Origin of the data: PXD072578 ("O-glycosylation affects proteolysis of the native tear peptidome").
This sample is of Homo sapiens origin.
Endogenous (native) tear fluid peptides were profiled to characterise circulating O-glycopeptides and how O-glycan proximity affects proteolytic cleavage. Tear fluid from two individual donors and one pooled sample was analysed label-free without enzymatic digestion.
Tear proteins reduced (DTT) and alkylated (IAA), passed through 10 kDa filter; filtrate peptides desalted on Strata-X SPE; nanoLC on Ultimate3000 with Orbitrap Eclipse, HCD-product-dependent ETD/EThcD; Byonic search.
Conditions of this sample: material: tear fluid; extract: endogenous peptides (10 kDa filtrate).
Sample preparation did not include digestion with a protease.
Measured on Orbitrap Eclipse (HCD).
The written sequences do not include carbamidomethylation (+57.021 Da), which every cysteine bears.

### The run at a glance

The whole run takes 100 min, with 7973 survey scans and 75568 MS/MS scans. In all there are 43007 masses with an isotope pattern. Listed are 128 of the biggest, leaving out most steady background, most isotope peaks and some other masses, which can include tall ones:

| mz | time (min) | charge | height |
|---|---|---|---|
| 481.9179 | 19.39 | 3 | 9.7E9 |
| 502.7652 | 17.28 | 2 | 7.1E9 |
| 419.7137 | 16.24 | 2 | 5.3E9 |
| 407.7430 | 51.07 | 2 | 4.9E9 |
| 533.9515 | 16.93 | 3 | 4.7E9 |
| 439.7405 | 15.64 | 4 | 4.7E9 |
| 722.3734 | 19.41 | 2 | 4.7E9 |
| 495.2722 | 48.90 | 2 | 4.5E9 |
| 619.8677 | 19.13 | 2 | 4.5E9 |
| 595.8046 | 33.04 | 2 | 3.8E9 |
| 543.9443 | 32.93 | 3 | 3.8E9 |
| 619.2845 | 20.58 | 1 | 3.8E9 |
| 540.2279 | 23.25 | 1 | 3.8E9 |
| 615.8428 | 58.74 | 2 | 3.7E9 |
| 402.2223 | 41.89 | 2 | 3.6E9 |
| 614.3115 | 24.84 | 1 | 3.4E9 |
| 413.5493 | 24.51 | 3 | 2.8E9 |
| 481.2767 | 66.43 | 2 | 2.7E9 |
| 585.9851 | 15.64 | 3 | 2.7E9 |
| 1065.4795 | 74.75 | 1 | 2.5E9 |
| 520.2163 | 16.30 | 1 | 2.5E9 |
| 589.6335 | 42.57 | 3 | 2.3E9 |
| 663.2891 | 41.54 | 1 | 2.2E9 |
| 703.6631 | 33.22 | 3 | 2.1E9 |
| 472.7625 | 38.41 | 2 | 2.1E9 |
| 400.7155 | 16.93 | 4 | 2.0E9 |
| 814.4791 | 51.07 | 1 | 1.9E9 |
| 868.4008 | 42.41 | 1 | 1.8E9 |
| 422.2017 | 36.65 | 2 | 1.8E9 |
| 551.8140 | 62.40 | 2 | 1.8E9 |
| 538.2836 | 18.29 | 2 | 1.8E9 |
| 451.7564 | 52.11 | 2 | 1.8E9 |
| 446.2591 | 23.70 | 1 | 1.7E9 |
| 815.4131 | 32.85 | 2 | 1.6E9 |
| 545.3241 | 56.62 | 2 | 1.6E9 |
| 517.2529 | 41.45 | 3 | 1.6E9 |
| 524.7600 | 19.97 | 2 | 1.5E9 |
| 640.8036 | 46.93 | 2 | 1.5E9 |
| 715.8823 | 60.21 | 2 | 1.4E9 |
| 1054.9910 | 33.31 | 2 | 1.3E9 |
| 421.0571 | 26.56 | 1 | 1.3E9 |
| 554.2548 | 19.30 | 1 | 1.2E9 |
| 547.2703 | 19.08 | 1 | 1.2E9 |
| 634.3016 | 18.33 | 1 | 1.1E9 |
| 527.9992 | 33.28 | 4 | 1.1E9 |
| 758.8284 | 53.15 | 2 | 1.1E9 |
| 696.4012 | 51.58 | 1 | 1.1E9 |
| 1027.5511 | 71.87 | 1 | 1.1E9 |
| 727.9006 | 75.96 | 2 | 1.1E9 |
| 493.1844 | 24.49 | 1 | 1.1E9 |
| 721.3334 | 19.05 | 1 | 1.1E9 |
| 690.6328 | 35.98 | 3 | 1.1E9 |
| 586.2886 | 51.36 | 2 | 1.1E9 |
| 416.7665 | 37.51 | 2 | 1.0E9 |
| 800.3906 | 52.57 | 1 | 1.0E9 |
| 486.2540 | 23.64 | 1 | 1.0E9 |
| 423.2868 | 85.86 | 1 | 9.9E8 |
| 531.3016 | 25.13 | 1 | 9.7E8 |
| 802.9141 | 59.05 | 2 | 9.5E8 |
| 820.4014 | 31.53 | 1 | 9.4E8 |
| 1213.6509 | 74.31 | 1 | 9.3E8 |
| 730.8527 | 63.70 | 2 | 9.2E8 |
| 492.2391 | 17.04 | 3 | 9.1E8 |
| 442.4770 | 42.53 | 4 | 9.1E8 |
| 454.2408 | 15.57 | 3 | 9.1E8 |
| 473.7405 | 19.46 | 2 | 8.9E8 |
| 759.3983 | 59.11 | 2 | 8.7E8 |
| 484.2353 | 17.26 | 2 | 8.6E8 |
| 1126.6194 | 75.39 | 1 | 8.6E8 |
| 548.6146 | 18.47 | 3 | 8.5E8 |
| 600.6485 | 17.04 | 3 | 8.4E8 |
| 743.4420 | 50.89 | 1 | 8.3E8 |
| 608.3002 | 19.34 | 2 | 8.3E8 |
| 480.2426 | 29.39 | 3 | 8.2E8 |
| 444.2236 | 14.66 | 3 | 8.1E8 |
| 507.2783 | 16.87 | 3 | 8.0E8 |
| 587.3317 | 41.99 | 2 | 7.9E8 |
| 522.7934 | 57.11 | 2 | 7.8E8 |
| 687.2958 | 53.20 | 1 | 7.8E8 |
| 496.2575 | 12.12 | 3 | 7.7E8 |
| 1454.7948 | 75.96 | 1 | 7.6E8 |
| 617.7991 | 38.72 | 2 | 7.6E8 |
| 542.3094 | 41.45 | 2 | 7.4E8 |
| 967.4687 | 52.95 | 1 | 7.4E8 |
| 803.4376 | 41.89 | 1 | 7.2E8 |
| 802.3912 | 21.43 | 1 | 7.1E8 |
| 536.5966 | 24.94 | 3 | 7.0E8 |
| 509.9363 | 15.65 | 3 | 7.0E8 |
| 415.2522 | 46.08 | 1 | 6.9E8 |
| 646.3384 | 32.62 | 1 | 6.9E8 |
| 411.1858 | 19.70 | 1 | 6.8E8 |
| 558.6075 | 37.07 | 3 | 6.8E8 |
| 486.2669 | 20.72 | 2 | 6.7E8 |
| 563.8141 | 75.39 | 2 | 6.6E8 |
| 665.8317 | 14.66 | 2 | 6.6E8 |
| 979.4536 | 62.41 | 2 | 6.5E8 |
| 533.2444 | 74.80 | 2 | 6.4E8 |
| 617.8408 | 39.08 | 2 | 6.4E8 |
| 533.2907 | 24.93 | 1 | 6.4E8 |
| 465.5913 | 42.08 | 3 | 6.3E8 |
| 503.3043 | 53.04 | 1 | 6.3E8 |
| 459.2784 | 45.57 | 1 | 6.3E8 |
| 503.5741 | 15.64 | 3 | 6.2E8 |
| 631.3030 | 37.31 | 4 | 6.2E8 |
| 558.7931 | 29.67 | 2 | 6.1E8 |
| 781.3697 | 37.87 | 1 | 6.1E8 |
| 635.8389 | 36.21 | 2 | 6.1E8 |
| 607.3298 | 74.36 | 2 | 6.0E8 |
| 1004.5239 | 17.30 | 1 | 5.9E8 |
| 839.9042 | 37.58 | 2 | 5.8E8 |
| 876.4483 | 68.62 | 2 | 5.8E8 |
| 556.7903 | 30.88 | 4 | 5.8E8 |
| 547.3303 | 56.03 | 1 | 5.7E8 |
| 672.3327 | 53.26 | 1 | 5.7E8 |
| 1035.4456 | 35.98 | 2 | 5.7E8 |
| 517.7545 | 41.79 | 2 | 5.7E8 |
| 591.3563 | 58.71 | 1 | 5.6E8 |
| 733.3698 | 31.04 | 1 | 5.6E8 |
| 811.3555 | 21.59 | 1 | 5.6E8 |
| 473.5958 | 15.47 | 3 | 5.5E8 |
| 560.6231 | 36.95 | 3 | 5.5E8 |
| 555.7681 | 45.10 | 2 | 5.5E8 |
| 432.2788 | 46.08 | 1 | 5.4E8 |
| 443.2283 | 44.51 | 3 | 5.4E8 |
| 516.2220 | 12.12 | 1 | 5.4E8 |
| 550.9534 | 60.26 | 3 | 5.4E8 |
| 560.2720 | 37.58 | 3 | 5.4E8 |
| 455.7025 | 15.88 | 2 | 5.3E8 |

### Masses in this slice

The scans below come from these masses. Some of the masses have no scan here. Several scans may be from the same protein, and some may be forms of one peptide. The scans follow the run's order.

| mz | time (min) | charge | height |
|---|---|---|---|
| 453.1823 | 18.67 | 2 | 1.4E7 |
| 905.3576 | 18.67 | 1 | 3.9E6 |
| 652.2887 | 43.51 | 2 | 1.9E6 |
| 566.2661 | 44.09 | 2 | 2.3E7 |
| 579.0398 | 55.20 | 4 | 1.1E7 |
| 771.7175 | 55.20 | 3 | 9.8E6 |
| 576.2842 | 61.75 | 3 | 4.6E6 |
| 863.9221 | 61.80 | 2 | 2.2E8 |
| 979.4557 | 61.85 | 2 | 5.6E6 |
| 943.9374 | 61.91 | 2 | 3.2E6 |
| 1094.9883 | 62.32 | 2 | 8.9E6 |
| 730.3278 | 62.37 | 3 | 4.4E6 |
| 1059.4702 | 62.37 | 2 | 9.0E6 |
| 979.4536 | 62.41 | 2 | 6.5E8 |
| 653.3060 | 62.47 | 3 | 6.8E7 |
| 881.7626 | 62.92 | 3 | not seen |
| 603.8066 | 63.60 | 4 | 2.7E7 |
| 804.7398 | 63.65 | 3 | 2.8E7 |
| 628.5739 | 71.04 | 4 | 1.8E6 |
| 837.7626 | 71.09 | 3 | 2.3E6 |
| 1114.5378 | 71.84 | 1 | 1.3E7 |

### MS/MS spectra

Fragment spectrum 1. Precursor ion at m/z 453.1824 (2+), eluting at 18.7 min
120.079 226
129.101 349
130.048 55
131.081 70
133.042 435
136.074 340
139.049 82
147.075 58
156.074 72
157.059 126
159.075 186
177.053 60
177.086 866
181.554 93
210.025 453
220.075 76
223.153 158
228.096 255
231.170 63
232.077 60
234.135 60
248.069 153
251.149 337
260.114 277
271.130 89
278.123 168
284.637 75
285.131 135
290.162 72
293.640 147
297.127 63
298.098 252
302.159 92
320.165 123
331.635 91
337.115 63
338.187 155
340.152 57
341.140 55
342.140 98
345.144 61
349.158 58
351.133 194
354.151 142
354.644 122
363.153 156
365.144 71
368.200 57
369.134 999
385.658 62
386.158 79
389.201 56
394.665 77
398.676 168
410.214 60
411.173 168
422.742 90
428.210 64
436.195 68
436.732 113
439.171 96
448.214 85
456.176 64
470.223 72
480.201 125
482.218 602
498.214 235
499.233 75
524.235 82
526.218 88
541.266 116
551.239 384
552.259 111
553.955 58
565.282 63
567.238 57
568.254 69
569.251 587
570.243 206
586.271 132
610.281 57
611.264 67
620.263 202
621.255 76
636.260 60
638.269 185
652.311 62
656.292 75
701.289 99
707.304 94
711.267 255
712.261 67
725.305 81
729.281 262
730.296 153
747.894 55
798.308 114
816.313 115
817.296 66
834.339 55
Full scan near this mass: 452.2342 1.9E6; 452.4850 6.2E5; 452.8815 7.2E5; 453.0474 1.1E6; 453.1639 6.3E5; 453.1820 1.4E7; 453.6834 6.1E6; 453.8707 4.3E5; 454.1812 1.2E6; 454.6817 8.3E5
Fragment annotation: 133.04: C(cam) immonium; 159.08: y2-H2O+; 177.09: y2+; 232.08: b2+; 285.13: b5++; 337.12: y3+; 341.14: a3+; 365.14: b6++; 369.13: b3+; 482.22: b4+; 498.21: internal-CHLS; 551.24: b5-H2O+; 569.25: b5+; 701.29: a6+; 711.27: b6-H2O+; 729.28: b6+; 798.31: b7-H2O+; 816.31: b7+
ID: ACHLSCSA
Certainty: 0.99

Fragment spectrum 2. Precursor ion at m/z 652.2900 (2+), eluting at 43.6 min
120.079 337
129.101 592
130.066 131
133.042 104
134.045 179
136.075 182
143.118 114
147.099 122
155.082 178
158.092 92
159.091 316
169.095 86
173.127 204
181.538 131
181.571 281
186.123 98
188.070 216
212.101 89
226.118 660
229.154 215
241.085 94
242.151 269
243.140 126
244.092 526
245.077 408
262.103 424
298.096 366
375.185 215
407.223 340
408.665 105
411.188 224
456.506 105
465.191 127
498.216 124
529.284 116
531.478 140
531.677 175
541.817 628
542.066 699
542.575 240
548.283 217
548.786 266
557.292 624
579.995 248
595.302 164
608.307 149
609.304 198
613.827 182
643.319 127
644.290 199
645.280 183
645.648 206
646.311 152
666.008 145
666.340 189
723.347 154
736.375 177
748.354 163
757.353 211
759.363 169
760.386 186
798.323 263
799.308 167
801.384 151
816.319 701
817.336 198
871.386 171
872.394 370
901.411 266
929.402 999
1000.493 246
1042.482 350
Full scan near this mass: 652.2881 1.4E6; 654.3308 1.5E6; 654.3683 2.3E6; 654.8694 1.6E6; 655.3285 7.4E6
Fragment annotation: 133.04: a1+; 134.05: y1+; 244.09: y2-H2O+; 245.08: y2-NH3+; 262.10: y2+; 298.10: b2+; 375.19: y3+; 408.67: b7++; 411.19: b3+; 498.22: b4+; 816.32: b7+; 901.41: a8+; 929.40: b8+; 1042.48: b9+
ID: CHLSCSALLQD
Certainty: 0.99

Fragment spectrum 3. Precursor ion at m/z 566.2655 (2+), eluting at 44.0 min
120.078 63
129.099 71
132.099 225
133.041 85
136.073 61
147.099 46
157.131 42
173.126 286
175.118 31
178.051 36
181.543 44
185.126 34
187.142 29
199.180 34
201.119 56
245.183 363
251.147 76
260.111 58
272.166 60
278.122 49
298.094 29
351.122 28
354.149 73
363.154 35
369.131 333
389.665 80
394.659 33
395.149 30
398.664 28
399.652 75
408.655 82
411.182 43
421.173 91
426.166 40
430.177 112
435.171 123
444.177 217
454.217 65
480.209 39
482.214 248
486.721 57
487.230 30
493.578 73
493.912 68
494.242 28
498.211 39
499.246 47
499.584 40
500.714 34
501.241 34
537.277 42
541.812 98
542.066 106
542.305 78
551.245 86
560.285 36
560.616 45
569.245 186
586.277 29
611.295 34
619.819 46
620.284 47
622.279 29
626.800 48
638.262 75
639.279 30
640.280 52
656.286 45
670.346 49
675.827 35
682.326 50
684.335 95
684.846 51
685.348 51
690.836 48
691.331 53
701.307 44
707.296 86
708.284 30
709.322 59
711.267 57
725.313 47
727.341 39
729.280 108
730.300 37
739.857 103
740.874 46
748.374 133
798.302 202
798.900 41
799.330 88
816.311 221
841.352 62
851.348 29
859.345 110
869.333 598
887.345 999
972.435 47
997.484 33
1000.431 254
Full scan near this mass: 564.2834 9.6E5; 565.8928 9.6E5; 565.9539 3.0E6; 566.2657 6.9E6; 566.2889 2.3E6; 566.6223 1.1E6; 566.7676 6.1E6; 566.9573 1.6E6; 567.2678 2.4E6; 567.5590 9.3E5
Compared with scan 1, this peptide measures about 226.17 Da heavier. The peaks in common include that scan's b3+, b4+, b5+, b6+ and b7+.
Fragment annotation: 132.10: y1+; 133.04: C(cam) immonium; 157.13: internal-AL-CO; 185.13: internal-AL; 245.18: y2+; 251.15: internal-HL; 298.09: internal-CH; 351.12: b3-H2O+; 369.13: b3+; 399.65: b7-H2O++; 408.66: b7++; 435.17: b8-H2O++; 444.18: b8++; 454.22: a4+; 482.21: b4+; 498.21: internal-CHLS; 500.71: b9++; 551.25: b5-H2O+; 569.25: b5+; 711.27: b6-H2O+; 729.28: b6+; 798.30: b7-H2O+; 816.31: b7+; 859.35: a8+; 869.33: b8-H2O+; 887.35: b8+; 972.44: a9+; 1000.43: b9+
ID: ACHLSCSALL
Certainty: 0.99

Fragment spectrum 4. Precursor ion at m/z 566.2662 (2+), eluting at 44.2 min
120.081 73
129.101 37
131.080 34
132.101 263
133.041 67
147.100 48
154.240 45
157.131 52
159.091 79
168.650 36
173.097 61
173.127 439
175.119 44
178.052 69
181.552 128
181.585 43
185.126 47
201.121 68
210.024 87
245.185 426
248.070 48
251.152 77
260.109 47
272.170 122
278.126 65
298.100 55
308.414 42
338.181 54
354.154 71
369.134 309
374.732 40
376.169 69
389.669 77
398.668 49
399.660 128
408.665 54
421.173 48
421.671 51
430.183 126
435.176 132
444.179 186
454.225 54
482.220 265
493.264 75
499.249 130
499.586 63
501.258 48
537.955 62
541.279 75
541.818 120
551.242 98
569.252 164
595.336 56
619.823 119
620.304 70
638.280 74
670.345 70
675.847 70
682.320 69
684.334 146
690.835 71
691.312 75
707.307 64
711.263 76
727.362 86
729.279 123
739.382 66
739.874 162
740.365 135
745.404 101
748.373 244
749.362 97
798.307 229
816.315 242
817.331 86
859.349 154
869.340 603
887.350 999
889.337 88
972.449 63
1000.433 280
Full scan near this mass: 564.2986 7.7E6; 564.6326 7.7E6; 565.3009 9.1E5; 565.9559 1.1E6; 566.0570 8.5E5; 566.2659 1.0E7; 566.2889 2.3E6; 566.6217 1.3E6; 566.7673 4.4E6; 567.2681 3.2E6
Same precursor as scan 3 and at about the same time. The peaks in common include scan 3's b6+, b7+, b7++, b8+, b8++, b9+, y1+ and y2+.
Fragment annotation: 132.10: y1+; 245.19: y2+; 248.07: internal-SC; 251.15: internal-HL; 298.10: internal-CH; 338.18: internal-HLS; 369.13: b3+; 399.66: b7-H2O++; 408.67: b7++; 435.18: b8-H2O++; 444.18: b8++; 454.23: a4+; 482.22: b4+; 551.24: b5-H2O+; 569.25: b5+; 711.26: b6-H2O+; 729.28: b6+; 798.31: b7-H2O+; 816.32: b7+; 869.34: b8-H2O+; 887.35: b8+; 1000.43: b9+
ID: ACHLSCSALL
Certainty: 0.99

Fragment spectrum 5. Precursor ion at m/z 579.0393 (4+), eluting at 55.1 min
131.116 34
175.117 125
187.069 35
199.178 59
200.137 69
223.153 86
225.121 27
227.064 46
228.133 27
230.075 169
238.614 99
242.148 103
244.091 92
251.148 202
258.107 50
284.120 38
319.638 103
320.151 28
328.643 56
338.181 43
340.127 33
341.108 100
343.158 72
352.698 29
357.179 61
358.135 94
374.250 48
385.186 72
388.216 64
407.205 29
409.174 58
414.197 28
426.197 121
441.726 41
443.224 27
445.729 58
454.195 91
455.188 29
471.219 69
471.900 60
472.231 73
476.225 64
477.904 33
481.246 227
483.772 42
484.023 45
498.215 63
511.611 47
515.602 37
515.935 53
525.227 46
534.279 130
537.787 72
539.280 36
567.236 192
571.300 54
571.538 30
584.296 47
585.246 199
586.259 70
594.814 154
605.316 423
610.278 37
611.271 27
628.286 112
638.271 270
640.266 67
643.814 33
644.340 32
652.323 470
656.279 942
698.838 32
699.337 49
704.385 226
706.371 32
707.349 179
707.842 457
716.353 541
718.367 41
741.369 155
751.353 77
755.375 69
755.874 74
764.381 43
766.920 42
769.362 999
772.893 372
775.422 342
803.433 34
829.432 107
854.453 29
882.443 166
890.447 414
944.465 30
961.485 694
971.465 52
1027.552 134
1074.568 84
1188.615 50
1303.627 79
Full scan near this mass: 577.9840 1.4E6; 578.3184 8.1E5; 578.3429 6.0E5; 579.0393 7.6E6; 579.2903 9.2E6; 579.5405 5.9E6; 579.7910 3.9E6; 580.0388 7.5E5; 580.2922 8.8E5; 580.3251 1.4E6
Fragment annotation: 175.12: y1+; 187.07: internal-AD; 200.14: internal-AK; 223.15: a2+; 228.13: internal-NI; 230.08: internal-DN; 242.15: internal-LQ; 244.09: internal-QD; 251.15: b2+; 258.11: internal-ADA; 284.12: b5-H2O++; 319.64: b6-H2O++; 328.64: b6++; 338.18: b3+; 343.16: internal-DNI; 352.70: y6++; 358.14: internal-QDN; 374.25: y3+; 385.19: b7++; 388.22: y7++; 414.20: internal-DNIA; 441.73: b8++; 445.73: y8++; 471.22: internal-LQDN; 477.90: y13+++; 481.25: y9++; 498.22: b4+; 515.60: y14+++; 515.94: y14+++ M+1; 534.28: y4+; 537.79: y10++; 567.24: b5-H2O+; 585.25: b5+; 594.81: y11++; 605.32: y5+; 628.29: a6+; 638.27: b6-H2O+; 643.81: y12-NH3++; 652.32: y12++; 656.28: b6+; 704.39: y6+; 707.35: y13-H2O++; 707.84: y13-NH3++; 716.35: y13++; 741.37: a7+; 751.35: b7-H2O+; 764.38: y14-NH3++; 769.36: b7+; 772.89: y14++; 775.42: y7+; 829.43: y15++; 854.45: a8+; 882.44: b8+; 890.45: y8+; 944.47: y9-NH3+; 961.49: y9+; 1074.57: y10+; 1188.62: y11+; 1303.63: y12+
ID: HLSCSALLQDNIADAVACAKR
Certainty: 0.99

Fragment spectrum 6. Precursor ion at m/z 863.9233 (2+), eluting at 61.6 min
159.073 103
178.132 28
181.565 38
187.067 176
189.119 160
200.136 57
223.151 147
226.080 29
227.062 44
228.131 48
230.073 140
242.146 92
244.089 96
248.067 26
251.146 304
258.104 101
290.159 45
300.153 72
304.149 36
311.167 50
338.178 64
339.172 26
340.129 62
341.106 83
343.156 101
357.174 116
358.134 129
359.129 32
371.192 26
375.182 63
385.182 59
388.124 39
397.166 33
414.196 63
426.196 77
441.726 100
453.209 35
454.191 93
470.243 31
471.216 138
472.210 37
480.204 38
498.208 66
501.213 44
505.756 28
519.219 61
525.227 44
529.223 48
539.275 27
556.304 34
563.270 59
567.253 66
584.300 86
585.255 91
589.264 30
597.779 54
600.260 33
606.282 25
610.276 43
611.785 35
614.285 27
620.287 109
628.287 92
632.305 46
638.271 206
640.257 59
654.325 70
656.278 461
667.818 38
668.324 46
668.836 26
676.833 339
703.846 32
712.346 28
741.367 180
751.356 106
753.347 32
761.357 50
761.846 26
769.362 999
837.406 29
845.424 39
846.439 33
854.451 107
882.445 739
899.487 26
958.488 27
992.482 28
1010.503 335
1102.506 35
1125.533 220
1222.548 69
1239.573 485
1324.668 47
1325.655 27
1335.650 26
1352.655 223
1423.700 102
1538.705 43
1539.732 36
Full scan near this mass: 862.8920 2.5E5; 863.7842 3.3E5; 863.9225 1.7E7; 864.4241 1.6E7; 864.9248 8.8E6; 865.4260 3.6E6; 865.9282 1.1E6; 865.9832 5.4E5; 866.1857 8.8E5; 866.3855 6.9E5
Compared with scan 5, the neutral mass is about 586.30 Da lighter. The peaks in common include scan 5's b2+, b3+, b4+, b6+, b7+, b8+ and b8++. Shifted by that mass: scan 5's y7+ to 189.12 (y2+ here), y8+ to 304.15 (y3+ here), y9+ to 375.18 (y4+ here).
Fragment annotation: 189.12: y2+; 223.15: a2+; 228.13: internal-NI; 248.07: internal-SC; 251.15: b2+; 300.15: internal-IAD; 304.15: y3+; 338.18: b3+; 357.17: y4-H2O+; 358.13: internal-QDN; 371.19: internal-IADA; 375.18: y4+; 414.20: internal-DNIA; 441.73: b8++; 471.22: internal-LQDN; 480.20: b4-H2O+; 498.21: b4+; 505.76: b9++; 563.27: b10++; 584.30: y6-H2O+; 611.79: b11-NH3++; 620.29: b11++; 628.29: a6+; 638.27: b6-H2O+; 656.28: b6+; 667.82: b12-H2O++; 668.32: b12-NH3++; 676.83: b12++; 703.85: b13-NH3++; 712.35: b13++; 741.37: a7+; 751.36: b7-H2O+; 761.36: b14-NH3++; 769.36: b7+; 854.45: a8+; 882.45: b8+; 958.49: y9+; 992.48: b9-H2O+; 1010.50: b9+; 1125.53: b10+; 1222.55: b11-NH3+; 1239.57: b11+; 1324.67: a12+; 1335.65: b12-NH3+; 1352.66: b12+; 1423.70: b13+; 1538.71: b14+
ID: HLSCSALLQDNIADAV
Certainty: 0.99

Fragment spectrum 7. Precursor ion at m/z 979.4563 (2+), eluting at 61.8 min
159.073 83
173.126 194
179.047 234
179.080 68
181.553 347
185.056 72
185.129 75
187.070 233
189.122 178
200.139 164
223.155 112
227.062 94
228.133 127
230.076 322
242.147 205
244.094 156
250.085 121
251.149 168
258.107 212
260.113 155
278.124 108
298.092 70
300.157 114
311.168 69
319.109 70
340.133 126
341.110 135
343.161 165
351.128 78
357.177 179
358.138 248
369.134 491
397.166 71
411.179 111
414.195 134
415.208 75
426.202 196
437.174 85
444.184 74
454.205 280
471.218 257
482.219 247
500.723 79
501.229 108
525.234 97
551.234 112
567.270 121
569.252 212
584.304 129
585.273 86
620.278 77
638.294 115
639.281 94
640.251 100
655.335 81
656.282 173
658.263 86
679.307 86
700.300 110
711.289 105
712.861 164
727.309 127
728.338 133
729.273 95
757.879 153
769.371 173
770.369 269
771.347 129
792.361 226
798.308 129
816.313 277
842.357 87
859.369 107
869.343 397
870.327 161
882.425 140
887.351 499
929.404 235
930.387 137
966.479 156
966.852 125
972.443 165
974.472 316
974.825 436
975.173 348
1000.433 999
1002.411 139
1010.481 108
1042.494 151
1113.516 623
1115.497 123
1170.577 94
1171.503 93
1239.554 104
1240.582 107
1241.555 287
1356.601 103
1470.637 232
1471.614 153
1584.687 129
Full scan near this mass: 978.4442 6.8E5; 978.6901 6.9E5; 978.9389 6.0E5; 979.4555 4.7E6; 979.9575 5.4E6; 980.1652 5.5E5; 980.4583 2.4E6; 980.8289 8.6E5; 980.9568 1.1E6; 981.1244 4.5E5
Compared with scan 6, the neutral mass is about 231.07 Da heavier. Shared peaks include scan 6's y2+. Shifted by that mass: scan 6's b2+ to 482.22 (b4+ here), b3+ to 569.25 (b5+ here), b4+ to 729.27 (b6+ here), b6+ to 887.35 (b8+ here), b7+ to 1000.43 (b9+ here).
Fragment annotation: 189.12: y2+; 258.11: internal-ADA; 300.16: internal-IAD; 319.11: internal-CSA; 343.16: internal-DNI; 351.13: b3-H2O+; 357.18: y4-H2O+; 358.14: internal-QDN; 369.13: b3+; 411.18: internal-CHL; 414.20: internal-DNIA; 471.22: internal-LQDN; 482.22: b4+; 500.72: b9++; 551.23: b5-H2O+; 569.25: b5+; 584.30: y6-H2O+; 727.31: b13-NH3++; 729.27: b6+; 792.36: b14++; 798.31: b7-H2O+; 816.31: b7+; 869.34: b8-H2O+; 887.35: b8+; 972.44: a9+; 1000.43: b9+; 1113.52: b10+; 1241.56: b11+; 1356.60: b12+; 1470.64: b13+
ID: ACHLSCSALLQDNIADAV
Certainty: 0.99

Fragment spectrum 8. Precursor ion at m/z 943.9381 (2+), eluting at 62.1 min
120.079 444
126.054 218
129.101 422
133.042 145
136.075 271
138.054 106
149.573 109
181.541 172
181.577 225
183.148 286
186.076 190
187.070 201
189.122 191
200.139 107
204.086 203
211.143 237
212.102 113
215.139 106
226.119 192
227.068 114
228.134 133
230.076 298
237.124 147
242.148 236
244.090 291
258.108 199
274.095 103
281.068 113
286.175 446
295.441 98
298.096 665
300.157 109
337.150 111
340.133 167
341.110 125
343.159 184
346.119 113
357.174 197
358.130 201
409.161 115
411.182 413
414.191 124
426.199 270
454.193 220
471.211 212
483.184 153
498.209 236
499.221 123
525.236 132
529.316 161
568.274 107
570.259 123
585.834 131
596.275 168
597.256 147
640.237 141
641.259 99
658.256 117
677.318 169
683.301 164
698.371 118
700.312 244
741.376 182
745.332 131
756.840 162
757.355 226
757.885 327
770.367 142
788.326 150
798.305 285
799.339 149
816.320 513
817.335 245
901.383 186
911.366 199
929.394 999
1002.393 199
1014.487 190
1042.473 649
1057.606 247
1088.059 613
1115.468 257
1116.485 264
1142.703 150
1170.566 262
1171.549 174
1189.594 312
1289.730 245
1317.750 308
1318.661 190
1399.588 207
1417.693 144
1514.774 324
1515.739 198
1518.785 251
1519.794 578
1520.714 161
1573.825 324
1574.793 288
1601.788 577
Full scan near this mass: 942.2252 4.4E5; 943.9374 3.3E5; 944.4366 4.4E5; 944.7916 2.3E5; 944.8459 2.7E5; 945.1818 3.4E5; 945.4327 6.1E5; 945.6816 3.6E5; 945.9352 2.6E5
Compared with scan 7, the neutral mass is about 71.04 Da lighter. Recurring here: scan 7's y2+. Moved by the same mass: scan 7's b3+ to 298.10 (b2+ here), b4+ to 411.18 (b3+ here), b5+ to 498.21 (b4+ here), b8+ to 816.32 (b7+ here), b9+ to 929.39 (b8+ here).
Fragment annotation: 133.04: a1+; 189.12: y2+; 258.11: internal-ADA; 298.10: b2+; 343.16: internal-DNI; 357.17: y4-H2O+; 411.18: b3+; 498.21: b4+; 640.24: b5-H2O+; 658.26: b5+; 700.31: b12++; 756.84: b13++; 798.31: b7-H2O+; 816.32: b7+; 929.39: b8+; 1014.49: a9+; 1042.47: b9+; 1399.59: b12+
ID: CHLSCSALLQDNIADAV
Certainty: 0.99

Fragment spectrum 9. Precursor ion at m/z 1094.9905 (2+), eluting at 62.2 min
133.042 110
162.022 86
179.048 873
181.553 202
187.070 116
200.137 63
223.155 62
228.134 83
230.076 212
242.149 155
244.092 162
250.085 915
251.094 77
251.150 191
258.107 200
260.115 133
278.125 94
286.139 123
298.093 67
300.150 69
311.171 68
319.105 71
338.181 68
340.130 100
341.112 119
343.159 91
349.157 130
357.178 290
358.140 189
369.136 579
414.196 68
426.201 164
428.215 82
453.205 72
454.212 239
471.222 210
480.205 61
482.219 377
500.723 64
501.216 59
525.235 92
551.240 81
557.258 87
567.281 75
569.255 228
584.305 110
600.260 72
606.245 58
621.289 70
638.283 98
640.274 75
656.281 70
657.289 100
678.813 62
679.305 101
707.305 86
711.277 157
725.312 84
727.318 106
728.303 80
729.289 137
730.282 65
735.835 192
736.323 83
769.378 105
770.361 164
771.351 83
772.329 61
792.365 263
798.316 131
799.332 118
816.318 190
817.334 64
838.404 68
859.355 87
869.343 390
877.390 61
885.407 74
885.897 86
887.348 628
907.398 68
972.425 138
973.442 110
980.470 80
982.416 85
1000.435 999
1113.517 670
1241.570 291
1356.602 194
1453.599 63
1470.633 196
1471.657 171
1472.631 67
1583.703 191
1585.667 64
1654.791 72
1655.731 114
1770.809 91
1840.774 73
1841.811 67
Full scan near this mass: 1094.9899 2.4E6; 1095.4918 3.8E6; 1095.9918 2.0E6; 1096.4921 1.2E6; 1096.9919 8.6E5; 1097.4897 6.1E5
Against scan 7, the neutral mass is about 231.07 Da heavier. Shared peaks include that scan's b7+, b8+, b9+, b10+, b11+, b12+, b13+ and b14++.
Fragment annotation: 133.04: C(cam) immonium; 179.05: y1+; 187.07: internal-AD; 200.14: internal-NI-CO; 223.16: internal-HL-CO; 228.13: internal-NI; 230.08: internal-DN; 242.15: internal-LQ; 244.09: internal-QD; 250.09: y2+; 251.15: internal-HL; 258.11: internal-ADA; 286.14: internal-DAV; 319.11: internal-CSA; 338.18: internal-HLS; 343.16: internal-DNI; 349.16: y3+; 357.18: internal-LQD; 369.14: b3+; 414.20: internal-DNIA; 471.22: internal-LQDN; 482.22: b4+; 551.24: b5-H2O+; 557.26: b10++; 569.26: b5+; 606.25: y6+; 621.29: b11++; 678.81: b12++; 711.28: b6-H2O+; 727.32: b13-NH3++; 729.29: b6+; 735.84: b13++; 792.37: b14++; 798.32: b7-H2O+; 816.32: b7+; 859.36: a8+; 869.34: b8-H2O+; 885.41: b16++; 887.35: b8+; 982.42: b9-H2O+; 1000.44: b9+; 1113.52: b10+; 1241.57: b11+; 1356.60: b12+; 1453.60: b13-NH3+; 1470.63: b13+; 1583.70: b14+; 1654.79: b15+
ID: ACHLSCSALLQDNIADAVAC
Certainty: 0.99

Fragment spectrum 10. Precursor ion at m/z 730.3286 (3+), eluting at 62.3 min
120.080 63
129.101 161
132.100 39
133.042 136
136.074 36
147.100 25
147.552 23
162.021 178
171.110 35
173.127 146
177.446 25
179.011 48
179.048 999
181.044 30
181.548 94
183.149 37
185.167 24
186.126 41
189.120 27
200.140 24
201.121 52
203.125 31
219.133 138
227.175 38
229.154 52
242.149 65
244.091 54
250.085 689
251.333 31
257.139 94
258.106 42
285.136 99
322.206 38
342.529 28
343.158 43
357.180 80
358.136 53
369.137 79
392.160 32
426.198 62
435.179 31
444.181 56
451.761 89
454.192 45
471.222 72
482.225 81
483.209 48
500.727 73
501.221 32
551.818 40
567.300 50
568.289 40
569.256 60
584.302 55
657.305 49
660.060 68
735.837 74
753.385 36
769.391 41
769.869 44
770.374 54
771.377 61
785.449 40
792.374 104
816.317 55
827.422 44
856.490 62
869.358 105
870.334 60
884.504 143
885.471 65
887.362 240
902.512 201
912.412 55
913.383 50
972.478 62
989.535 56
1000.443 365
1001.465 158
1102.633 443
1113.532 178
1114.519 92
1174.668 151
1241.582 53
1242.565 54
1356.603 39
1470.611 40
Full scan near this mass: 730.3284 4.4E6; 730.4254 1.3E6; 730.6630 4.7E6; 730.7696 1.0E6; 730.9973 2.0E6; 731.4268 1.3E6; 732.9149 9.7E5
Same neutral mass as scan 9, at another charge and at about the same time. The peaks in common include scan 9's b9+, b10+, b11+, b12+, b13++, b14++, y1+ and y2+.
Fragment annotation: 179.05: y1+; 250.09: y2+; 285.14: b5++; 357.18: internal-LQD; 358.14: internal-QDN; 369.14: b3+; 435.18: b8-H2O++; 444.18: b8++; 471.22: internal-LQDN; 482.23: b4+; 500.73: b9++; 569.26: b5+; 735.84: b13++; 792.37: b14++; 816.32: b7+; 869.36: b8-H2O+; 887.36: b8+; 912.41: b17-NH3++; 1000.44: b9+; 1113.53: b10+; 1241.58: b11+; 1356.60: b12+
ID: ACHLSCSALLQDNIADAVAC
Certainty: 0.99

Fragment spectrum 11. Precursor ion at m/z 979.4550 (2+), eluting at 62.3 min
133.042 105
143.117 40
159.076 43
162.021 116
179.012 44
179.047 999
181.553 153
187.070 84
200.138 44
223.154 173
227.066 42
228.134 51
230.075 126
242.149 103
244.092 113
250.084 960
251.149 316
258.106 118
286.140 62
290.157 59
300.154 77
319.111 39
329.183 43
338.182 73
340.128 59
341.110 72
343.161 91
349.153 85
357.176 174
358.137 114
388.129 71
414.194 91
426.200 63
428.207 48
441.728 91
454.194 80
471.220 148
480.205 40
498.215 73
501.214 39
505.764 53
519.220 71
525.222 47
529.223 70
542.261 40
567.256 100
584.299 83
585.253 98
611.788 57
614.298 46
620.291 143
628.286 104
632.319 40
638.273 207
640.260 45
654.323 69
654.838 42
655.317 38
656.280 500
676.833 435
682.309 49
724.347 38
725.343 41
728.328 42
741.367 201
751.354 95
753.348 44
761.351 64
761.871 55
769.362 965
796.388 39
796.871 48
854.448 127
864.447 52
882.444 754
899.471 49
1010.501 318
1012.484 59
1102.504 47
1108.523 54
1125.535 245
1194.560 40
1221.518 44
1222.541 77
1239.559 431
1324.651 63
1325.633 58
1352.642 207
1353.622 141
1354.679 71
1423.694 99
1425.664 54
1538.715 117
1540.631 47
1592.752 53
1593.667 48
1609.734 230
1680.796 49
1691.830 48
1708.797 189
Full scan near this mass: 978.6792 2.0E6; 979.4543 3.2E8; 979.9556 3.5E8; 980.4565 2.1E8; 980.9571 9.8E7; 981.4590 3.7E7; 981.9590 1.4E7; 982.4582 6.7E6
Relative to scan 6, this peptide measures about 231.06 Da heavier. The peaks in common include that scan's b9++, b10+, b11+, b11++, b12+, b12++, b13+ and b14+.
Fragment annotation: 133.04: C(cam) immonium; 159.08: internal-SA; 179.05: y1+; 187.07: internal-AD; 200.14: internal-NI-CO; 223.15: a2+; 228.13: internal-NI; 230.08: internal-DN; 242.15: internal-LQ; 244.09: internal-QD; 250.08: y2+; 251.15: b2+; 258.11: internal-ADA; 286.14: internal-DAV; 300.15: internal-IAD; 338.18: b3+; 343.16: internal-DNI; 349.15: y3+; 357.18: internal-LQD; 414.19: internal-DNIA; 471.22: internal-LQDN; 480.21: b4-H2O+; 498.22: b4+; 505.76: b9++; 585.25: b5+; 611.79: b11-NH3++; 620.29: b11++; 628.29: a6+; 638.27: b6-H2O+; 656.28: b6+; 676.83: b12++; 741.37: a7+; 751.35: b7-H2O+; 761.35: b14-NH3++; 769.36: b7+; 796.39: b15-H2O++; 796.87: b15-NH3++; 854.45: a8+; 864.45: b8-H2O+; 882.44: b8+; 1010.50: b9+; 1108.52: b10-NH3+; 1125.54: b10+; 1222.54: b11-NH3+; 1239.56: b11+; 1352.64: b12+; 1423.69: b13+; 1538.72: b14+; 1592.75: b15-NH3+; 1609.73: b15+
ID: HLSCSALLQDNIADAVAC
Certainty: 0.99

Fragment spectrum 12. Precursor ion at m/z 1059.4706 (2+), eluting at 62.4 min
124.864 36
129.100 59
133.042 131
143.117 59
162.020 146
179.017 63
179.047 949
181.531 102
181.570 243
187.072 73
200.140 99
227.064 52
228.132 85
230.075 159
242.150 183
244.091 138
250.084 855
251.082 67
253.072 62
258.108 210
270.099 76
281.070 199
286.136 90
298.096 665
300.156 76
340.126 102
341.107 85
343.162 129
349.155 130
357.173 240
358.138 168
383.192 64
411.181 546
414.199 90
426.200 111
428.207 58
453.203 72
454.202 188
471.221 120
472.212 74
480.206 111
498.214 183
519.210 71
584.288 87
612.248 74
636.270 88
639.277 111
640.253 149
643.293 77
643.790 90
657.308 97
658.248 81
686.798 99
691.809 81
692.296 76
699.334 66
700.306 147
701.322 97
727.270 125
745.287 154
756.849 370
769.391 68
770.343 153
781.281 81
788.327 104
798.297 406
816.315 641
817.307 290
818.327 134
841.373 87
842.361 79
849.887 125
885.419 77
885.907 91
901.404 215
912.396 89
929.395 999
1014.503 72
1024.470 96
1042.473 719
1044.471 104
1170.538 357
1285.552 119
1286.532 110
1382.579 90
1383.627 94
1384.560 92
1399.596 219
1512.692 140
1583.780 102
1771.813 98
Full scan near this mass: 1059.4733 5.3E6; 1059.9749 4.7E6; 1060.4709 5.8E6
Compared with scan 10, the neutral mass is about 71.04 Da lighter. Recurring here: that scan's y1+ and y2+. Moved by the same mass: scan 10's b3+ to 298.10 (b2+ here), b4+ to 411.18 (b3+ here), b5+ to 498.21 (b4+ here), b7+ to 745.29 (b6+ here), b8+ to 816.32 (b7+ here).
Fragment annotation: 133.04: a1+; 179.05: y1+; 187.07: internal-AD; 200.14: internal-NI-CO; 228.13: internal-NI; 230.08: internal-DN; 242.15: internal-LQ; 244.09: internal-QD; 250.08: y2+; 258.11: internal-ADA; 270.10: a2+; 298.10: b2+; 300.16: internal-IAD; 343.16: internal-DNI; 349.16: y3+; 358.14: internal-QDN; 383.19: a3+; 411.18: b3+; 414.20: internal-DNIA; 471.22: internal-LQDN; 480.21: b4-H2O+; 498.21: b4+; 643.29: b11++; 643.79: b11++ M+1; 658.25: b5+; 700.31: b12++; 701.32: y7-H2O+; 727.27: b6-H2O+; 745.29: b6+; 756.85: b13++; 798.30: b7-H2O+; 816.32: b7+; 841.37: b15-NH3++; 849.89: b15++; 901.40: a8+; 929.40: b8+; 1024.47: b9-H2O+; 1042.47: b9+; 1170.54: b10+; 1285.55: b11+; 1382.58: b12-NH3+; 1399.60: b12+; 1512.69: b13+
ID: CHLSCSALLQDNIADAVAC
Certainty: 0.99

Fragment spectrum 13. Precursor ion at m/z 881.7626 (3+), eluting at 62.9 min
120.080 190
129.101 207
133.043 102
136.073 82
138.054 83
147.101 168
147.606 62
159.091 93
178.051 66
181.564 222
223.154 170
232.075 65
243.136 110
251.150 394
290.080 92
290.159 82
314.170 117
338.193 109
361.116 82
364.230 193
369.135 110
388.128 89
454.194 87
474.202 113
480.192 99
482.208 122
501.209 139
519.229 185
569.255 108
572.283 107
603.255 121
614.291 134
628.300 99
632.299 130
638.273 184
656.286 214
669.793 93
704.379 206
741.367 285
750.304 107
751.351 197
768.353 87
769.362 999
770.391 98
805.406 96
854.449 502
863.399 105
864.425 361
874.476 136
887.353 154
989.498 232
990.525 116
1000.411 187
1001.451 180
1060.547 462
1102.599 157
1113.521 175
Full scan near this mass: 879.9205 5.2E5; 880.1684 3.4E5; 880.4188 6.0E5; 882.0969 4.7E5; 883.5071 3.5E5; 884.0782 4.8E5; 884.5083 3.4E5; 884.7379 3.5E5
Compared with scan 9, the neutral mass is about 454.30 Da heavier. Recurring here: that scan's b3+, b4+, b5+, b8+ and b10+. Moved by the same mass: scan 9's y2+ to 704.38 (y6+ here), y6+ to 1060.55 (y10+ here).
Fragment annotation: 133.04: C(cam) immonium; 232.08: b2+; 369.14: b3+; 482.21: b4+; 569.26: b5+; 669.79: b12-H2O++; 704.38: y6+; 874.48: y8+; 887.35: b8+; 1060.55: y10+; 1113.52: b10+
ID: ACHLSCSALLQDNIADAVACAKRV
Certainty: 0.90

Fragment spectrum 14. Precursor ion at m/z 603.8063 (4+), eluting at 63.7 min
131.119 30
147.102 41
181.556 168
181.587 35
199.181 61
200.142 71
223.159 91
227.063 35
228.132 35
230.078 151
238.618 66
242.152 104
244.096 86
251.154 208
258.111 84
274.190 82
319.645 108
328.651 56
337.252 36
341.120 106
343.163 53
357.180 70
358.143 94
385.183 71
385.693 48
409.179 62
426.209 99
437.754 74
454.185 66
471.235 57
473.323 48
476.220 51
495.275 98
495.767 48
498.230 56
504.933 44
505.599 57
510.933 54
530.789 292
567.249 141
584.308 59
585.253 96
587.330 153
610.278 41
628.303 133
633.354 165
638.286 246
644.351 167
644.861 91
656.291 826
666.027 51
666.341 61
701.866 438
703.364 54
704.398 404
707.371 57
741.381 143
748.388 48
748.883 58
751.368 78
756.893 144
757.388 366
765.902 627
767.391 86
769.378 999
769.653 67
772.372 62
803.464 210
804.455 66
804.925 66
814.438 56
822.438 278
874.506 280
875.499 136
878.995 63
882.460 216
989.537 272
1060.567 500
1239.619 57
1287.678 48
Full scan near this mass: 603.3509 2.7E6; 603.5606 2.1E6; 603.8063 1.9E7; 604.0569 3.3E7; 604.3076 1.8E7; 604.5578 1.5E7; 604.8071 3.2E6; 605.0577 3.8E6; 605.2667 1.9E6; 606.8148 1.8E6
Compared with scan 5, the neutral mass is about 99.07 Da heavier. Recurring here: that scan's b2+, b5+, b6+, b6++, b7+ and b8+. Moved by the same mass: that scan's y1+ to 274.19 (y2+ here), y3+ to 473.32 (y4+ here), y4+ to 633.35 (y5+ here), y5+ to 704.40 (y6+ here), y6+ to 803.46 (y7+ here).
Fragment annotation: 200.14: internal-AK; 223.16: a2+; 230.08: internal-DN; 242.15: internal-LQ; 244.10: internal-QD; 251.15: b2+; 258.11: internal-ADA; 274.19: y2+; 319.65: b6-H2O++; 328.65: b6++; 343.16: internal-DNI; 357.18: internal-LQD; 358.14: internal-QDN; 437.75: y8++; 473.32: y4+; 495.28: y9++; 510.93: y14+++; 530.79: y10++; 567.25: b5-H2O+; 585.25: b5+; 587.33: y11++; 633.35: y5+; 638.29: b6-H2O+; 644.35: y12++; 656.29: b6+; 701.87: y13++; 703.36: b13-H2O++; 704.40: y6+; 741.38: a7+; 751.37: b7-H2O+; 756.89: y14-H2O++; 757.39: y14-NH3++; 765.90: y14++; 769.38: b7+; 803.46: y7+; 822.44: y15++; 874.51: y8+; 879.00: y16++; 882.46: b8+; 989.54: y9+; 1060.57: y10+; 1287.68: y12+
ID: HLSCSALLQDNIADAVACAKRV
Certainty: 0.99

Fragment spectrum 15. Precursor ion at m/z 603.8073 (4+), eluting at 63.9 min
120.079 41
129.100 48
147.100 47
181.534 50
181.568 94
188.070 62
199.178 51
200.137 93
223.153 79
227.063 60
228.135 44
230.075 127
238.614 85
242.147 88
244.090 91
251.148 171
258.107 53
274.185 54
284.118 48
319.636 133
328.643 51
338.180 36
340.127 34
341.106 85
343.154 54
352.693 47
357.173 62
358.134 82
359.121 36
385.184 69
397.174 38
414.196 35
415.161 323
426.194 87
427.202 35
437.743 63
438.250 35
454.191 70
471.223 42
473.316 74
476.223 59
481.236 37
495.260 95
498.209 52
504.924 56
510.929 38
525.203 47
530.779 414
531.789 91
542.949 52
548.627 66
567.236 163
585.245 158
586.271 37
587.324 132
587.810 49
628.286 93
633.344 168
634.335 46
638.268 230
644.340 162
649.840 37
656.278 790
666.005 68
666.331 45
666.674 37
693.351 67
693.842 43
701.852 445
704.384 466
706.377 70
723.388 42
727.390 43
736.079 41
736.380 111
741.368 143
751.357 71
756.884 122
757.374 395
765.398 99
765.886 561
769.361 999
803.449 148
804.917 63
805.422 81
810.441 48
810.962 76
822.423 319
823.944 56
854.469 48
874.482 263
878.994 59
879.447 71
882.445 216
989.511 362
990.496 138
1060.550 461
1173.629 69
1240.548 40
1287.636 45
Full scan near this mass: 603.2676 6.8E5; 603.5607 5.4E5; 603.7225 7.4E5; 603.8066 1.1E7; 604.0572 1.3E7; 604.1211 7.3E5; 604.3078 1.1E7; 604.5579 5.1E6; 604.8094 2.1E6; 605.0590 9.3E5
The same precursor as scan 14 and at about the same time. The peaks in common include that scan's y10+, y10++, y11++, y12++, y13++, y14++, y14+++ and y15++.
Fragment annotation: 200.14: internal-AK; 223.15: a2+; 230.08: internal-DN; 242.15: internal-LQ; 244.09: internal-QD; 251.15: b2+; 258.11: internal-ADA; 274.19: y2+; 284.12: b5-H2O++; 319.64: b6-H2O++; 328.64: b6++; 338.18: b3+; 352.69: y6++; 357.17: internal-LQD; 358.13: internal-QDN; 385.18: b7++; 414.20: internal-DNIA; 437.74: y8++; 473.32: y4+; 495.26: y9++; 498.21: b4+; 510.93: y14+++; 530.78: y10++; 567.24: b5-H2O+; 585.25: b5+; 587.32: y11++; 628.29: a6+; 633.34: y5+; 638.27: b6-H2O+; 644.34: y12++; 656.28: b6+; 701.85: y13++; 704.38: y6+; 741.37: a7+; 751.36: b7-H2O+; 756.88: y14-H2O++; 757.37: y14-NH3++; 765.89: y14++; 769.36: b7+; 803.45: y7+; 822.42: y15++; 874.48: y8+; 882.45: b8+; 989.51: y9+; 1060.55: y10+; 1173.63: y11+
ID: HLSCSALLQDNIADAVACAKRV
Certainty: 0.99

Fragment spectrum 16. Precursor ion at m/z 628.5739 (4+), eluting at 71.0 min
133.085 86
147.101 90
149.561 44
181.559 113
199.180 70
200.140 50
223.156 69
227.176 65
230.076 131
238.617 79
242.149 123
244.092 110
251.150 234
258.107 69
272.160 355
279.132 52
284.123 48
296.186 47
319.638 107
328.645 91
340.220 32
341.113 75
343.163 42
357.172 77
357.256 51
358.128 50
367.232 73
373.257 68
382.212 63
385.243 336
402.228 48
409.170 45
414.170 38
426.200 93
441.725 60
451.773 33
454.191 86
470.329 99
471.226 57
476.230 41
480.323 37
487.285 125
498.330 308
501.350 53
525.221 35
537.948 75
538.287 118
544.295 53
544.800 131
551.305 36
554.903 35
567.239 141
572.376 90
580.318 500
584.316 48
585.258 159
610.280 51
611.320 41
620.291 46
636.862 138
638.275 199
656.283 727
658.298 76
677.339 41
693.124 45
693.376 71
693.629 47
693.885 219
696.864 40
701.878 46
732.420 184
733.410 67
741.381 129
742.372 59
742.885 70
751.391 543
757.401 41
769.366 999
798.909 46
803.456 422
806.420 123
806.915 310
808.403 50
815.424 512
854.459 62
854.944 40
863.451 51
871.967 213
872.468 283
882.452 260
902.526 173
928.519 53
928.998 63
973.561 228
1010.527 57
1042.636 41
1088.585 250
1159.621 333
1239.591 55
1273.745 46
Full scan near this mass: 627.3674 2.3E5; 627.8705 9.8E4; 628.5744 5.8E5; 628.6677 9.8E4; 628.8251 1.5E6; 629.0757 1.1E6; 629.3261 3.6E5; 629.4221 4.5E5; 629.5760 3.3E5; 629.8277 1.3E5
Against scan 15, this peptide measures about 99.07 Da heavier. The peaks in common include that scan's b2+, b6+, b6++, b7+ and b8+. Moved by the same mass, divided by the ion's charge: that scan's y2+ to 373.26 (y3+ here), y5+ to 732.42 (y6+ here), y6+ to 803.46 (y7+ here), y6++ to 402.23 (y7++ here), y7+ to 902.53 (y8+ here).
Fragment annotation: 199.18: internal-LL-CO; 200.14: internal-AK; 223.16: a2+; 227.18: internal-LL; 230.08: internal-DN; 242.15: internal-LQ; 244.09: internal-QD; 251.15: b2+; 258.11: internal-ADA; 272.16: internal-SAL; 284.12: b5-H2O++; 319.64: b6-H2O++; 328.65: b6++; 343.16: internal-DNI; 373.26: y3+; 385.24: internal-SALL; 402.23: y7++; 441.73: b8++; 451.77: y8++; 487.29: y9++; 501.35: y4+; 544.80: y10++; 567.24: b5-H2O+; 580.32: y11++; 620.29: b11++; 636.86: y12++; 638.28: b6-H2O+; 656.28: b6+; 693.89: y13++; 732.42: y6+; 742.89: y14-NH3++; 751.39: y14++; 769.37: b7+; 803.46: y7+; 806.42: y15-H2O++; 806.92: y15-NH3++; 815.42: y15++; 854.46: a8+; 863.45: y16-NH3++; 871.97: y16++; 872.47: y16++ M+1; 882.45: b8+; 902.53: y8+; 928.52: y17++; 973.56: y9+; 1010.53: b9+; 1088.59: y10+; 1159.62: y11+; 1239.59: b11+
ID: HLSCSALLQDNIADAVACAKRVV
Certainty: 0.99

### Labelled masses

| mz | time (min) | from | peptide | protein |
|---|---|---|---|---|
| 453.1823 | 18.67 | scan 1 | ACHLSCSA | LYZ |
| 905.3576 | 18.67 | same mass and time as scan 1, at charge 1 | ACHLSCSA | LYZ |
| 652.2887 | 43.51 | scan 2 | CHLSCSALLQD | LYZ |
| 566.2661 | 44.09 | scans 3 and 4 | ACHLSCSALL | LYZ |
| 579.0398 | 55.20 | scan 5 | HLSCSALLQDNIADAVACAKR | LYZ |
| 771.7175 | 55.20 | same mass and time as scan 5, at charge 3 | HLSCSALLQDNIADAVACAKR | LYZ |
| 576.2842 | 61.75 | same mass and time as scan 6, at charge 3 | HLSCSALLQDNIADAV | LYZ |
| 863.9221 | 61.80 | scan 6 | HLSCSALLQDNIADAV | LYZ |
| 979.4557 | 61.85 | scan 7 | ACHLSCSALLQDNIADAV | LYZ |
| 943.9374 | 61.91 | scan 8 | CHLSCSALLQDNIADAV | LYZ |
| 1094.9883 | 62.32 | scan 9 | ACHLSCSALLQDNIADAVAC | LYZ |
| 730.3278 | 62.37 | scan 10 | ACHLSCSALLQDNIADAVAC | LYZ |
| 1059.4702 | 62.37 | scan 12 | CHLSCSALLQDNIADAVAC | LYZ |
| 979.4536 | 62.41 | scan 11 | HLSCSALLQDNIADAVAC | LYZ |
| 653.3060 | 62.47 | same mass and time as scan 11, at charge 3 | HLSCSALLQDNIADAVAC | LYZ |
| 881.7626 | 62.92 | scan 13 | ACHLSCSALLQDNIADAVACAKRV | LYZ |
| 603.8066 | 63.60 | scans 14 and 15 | HLSCSALLQDNIADAVACAKRV | LYZ |
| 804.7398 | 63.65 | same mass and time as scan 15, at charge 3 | HLSCSALLQDNIADAVACAKRV | LYZ |
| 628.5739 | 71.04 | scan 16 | HLSCSALLQDNIADAVACAKRVV | LYZ |
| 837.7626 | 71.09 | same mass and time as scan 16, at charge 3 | HLSCSALLQDNIADAVACAKRVV | LYZ |
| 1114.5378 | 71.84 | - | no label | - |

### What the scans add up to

- Scans 1, 2, 3, 4, 5, 6, 7, 8, 9, 10, 11, 12, 13, 14, 15 and 16: 13 peptides of Lysozyme C (LYZ, P61626). These scans cover residues 94-118 of its 148 residues.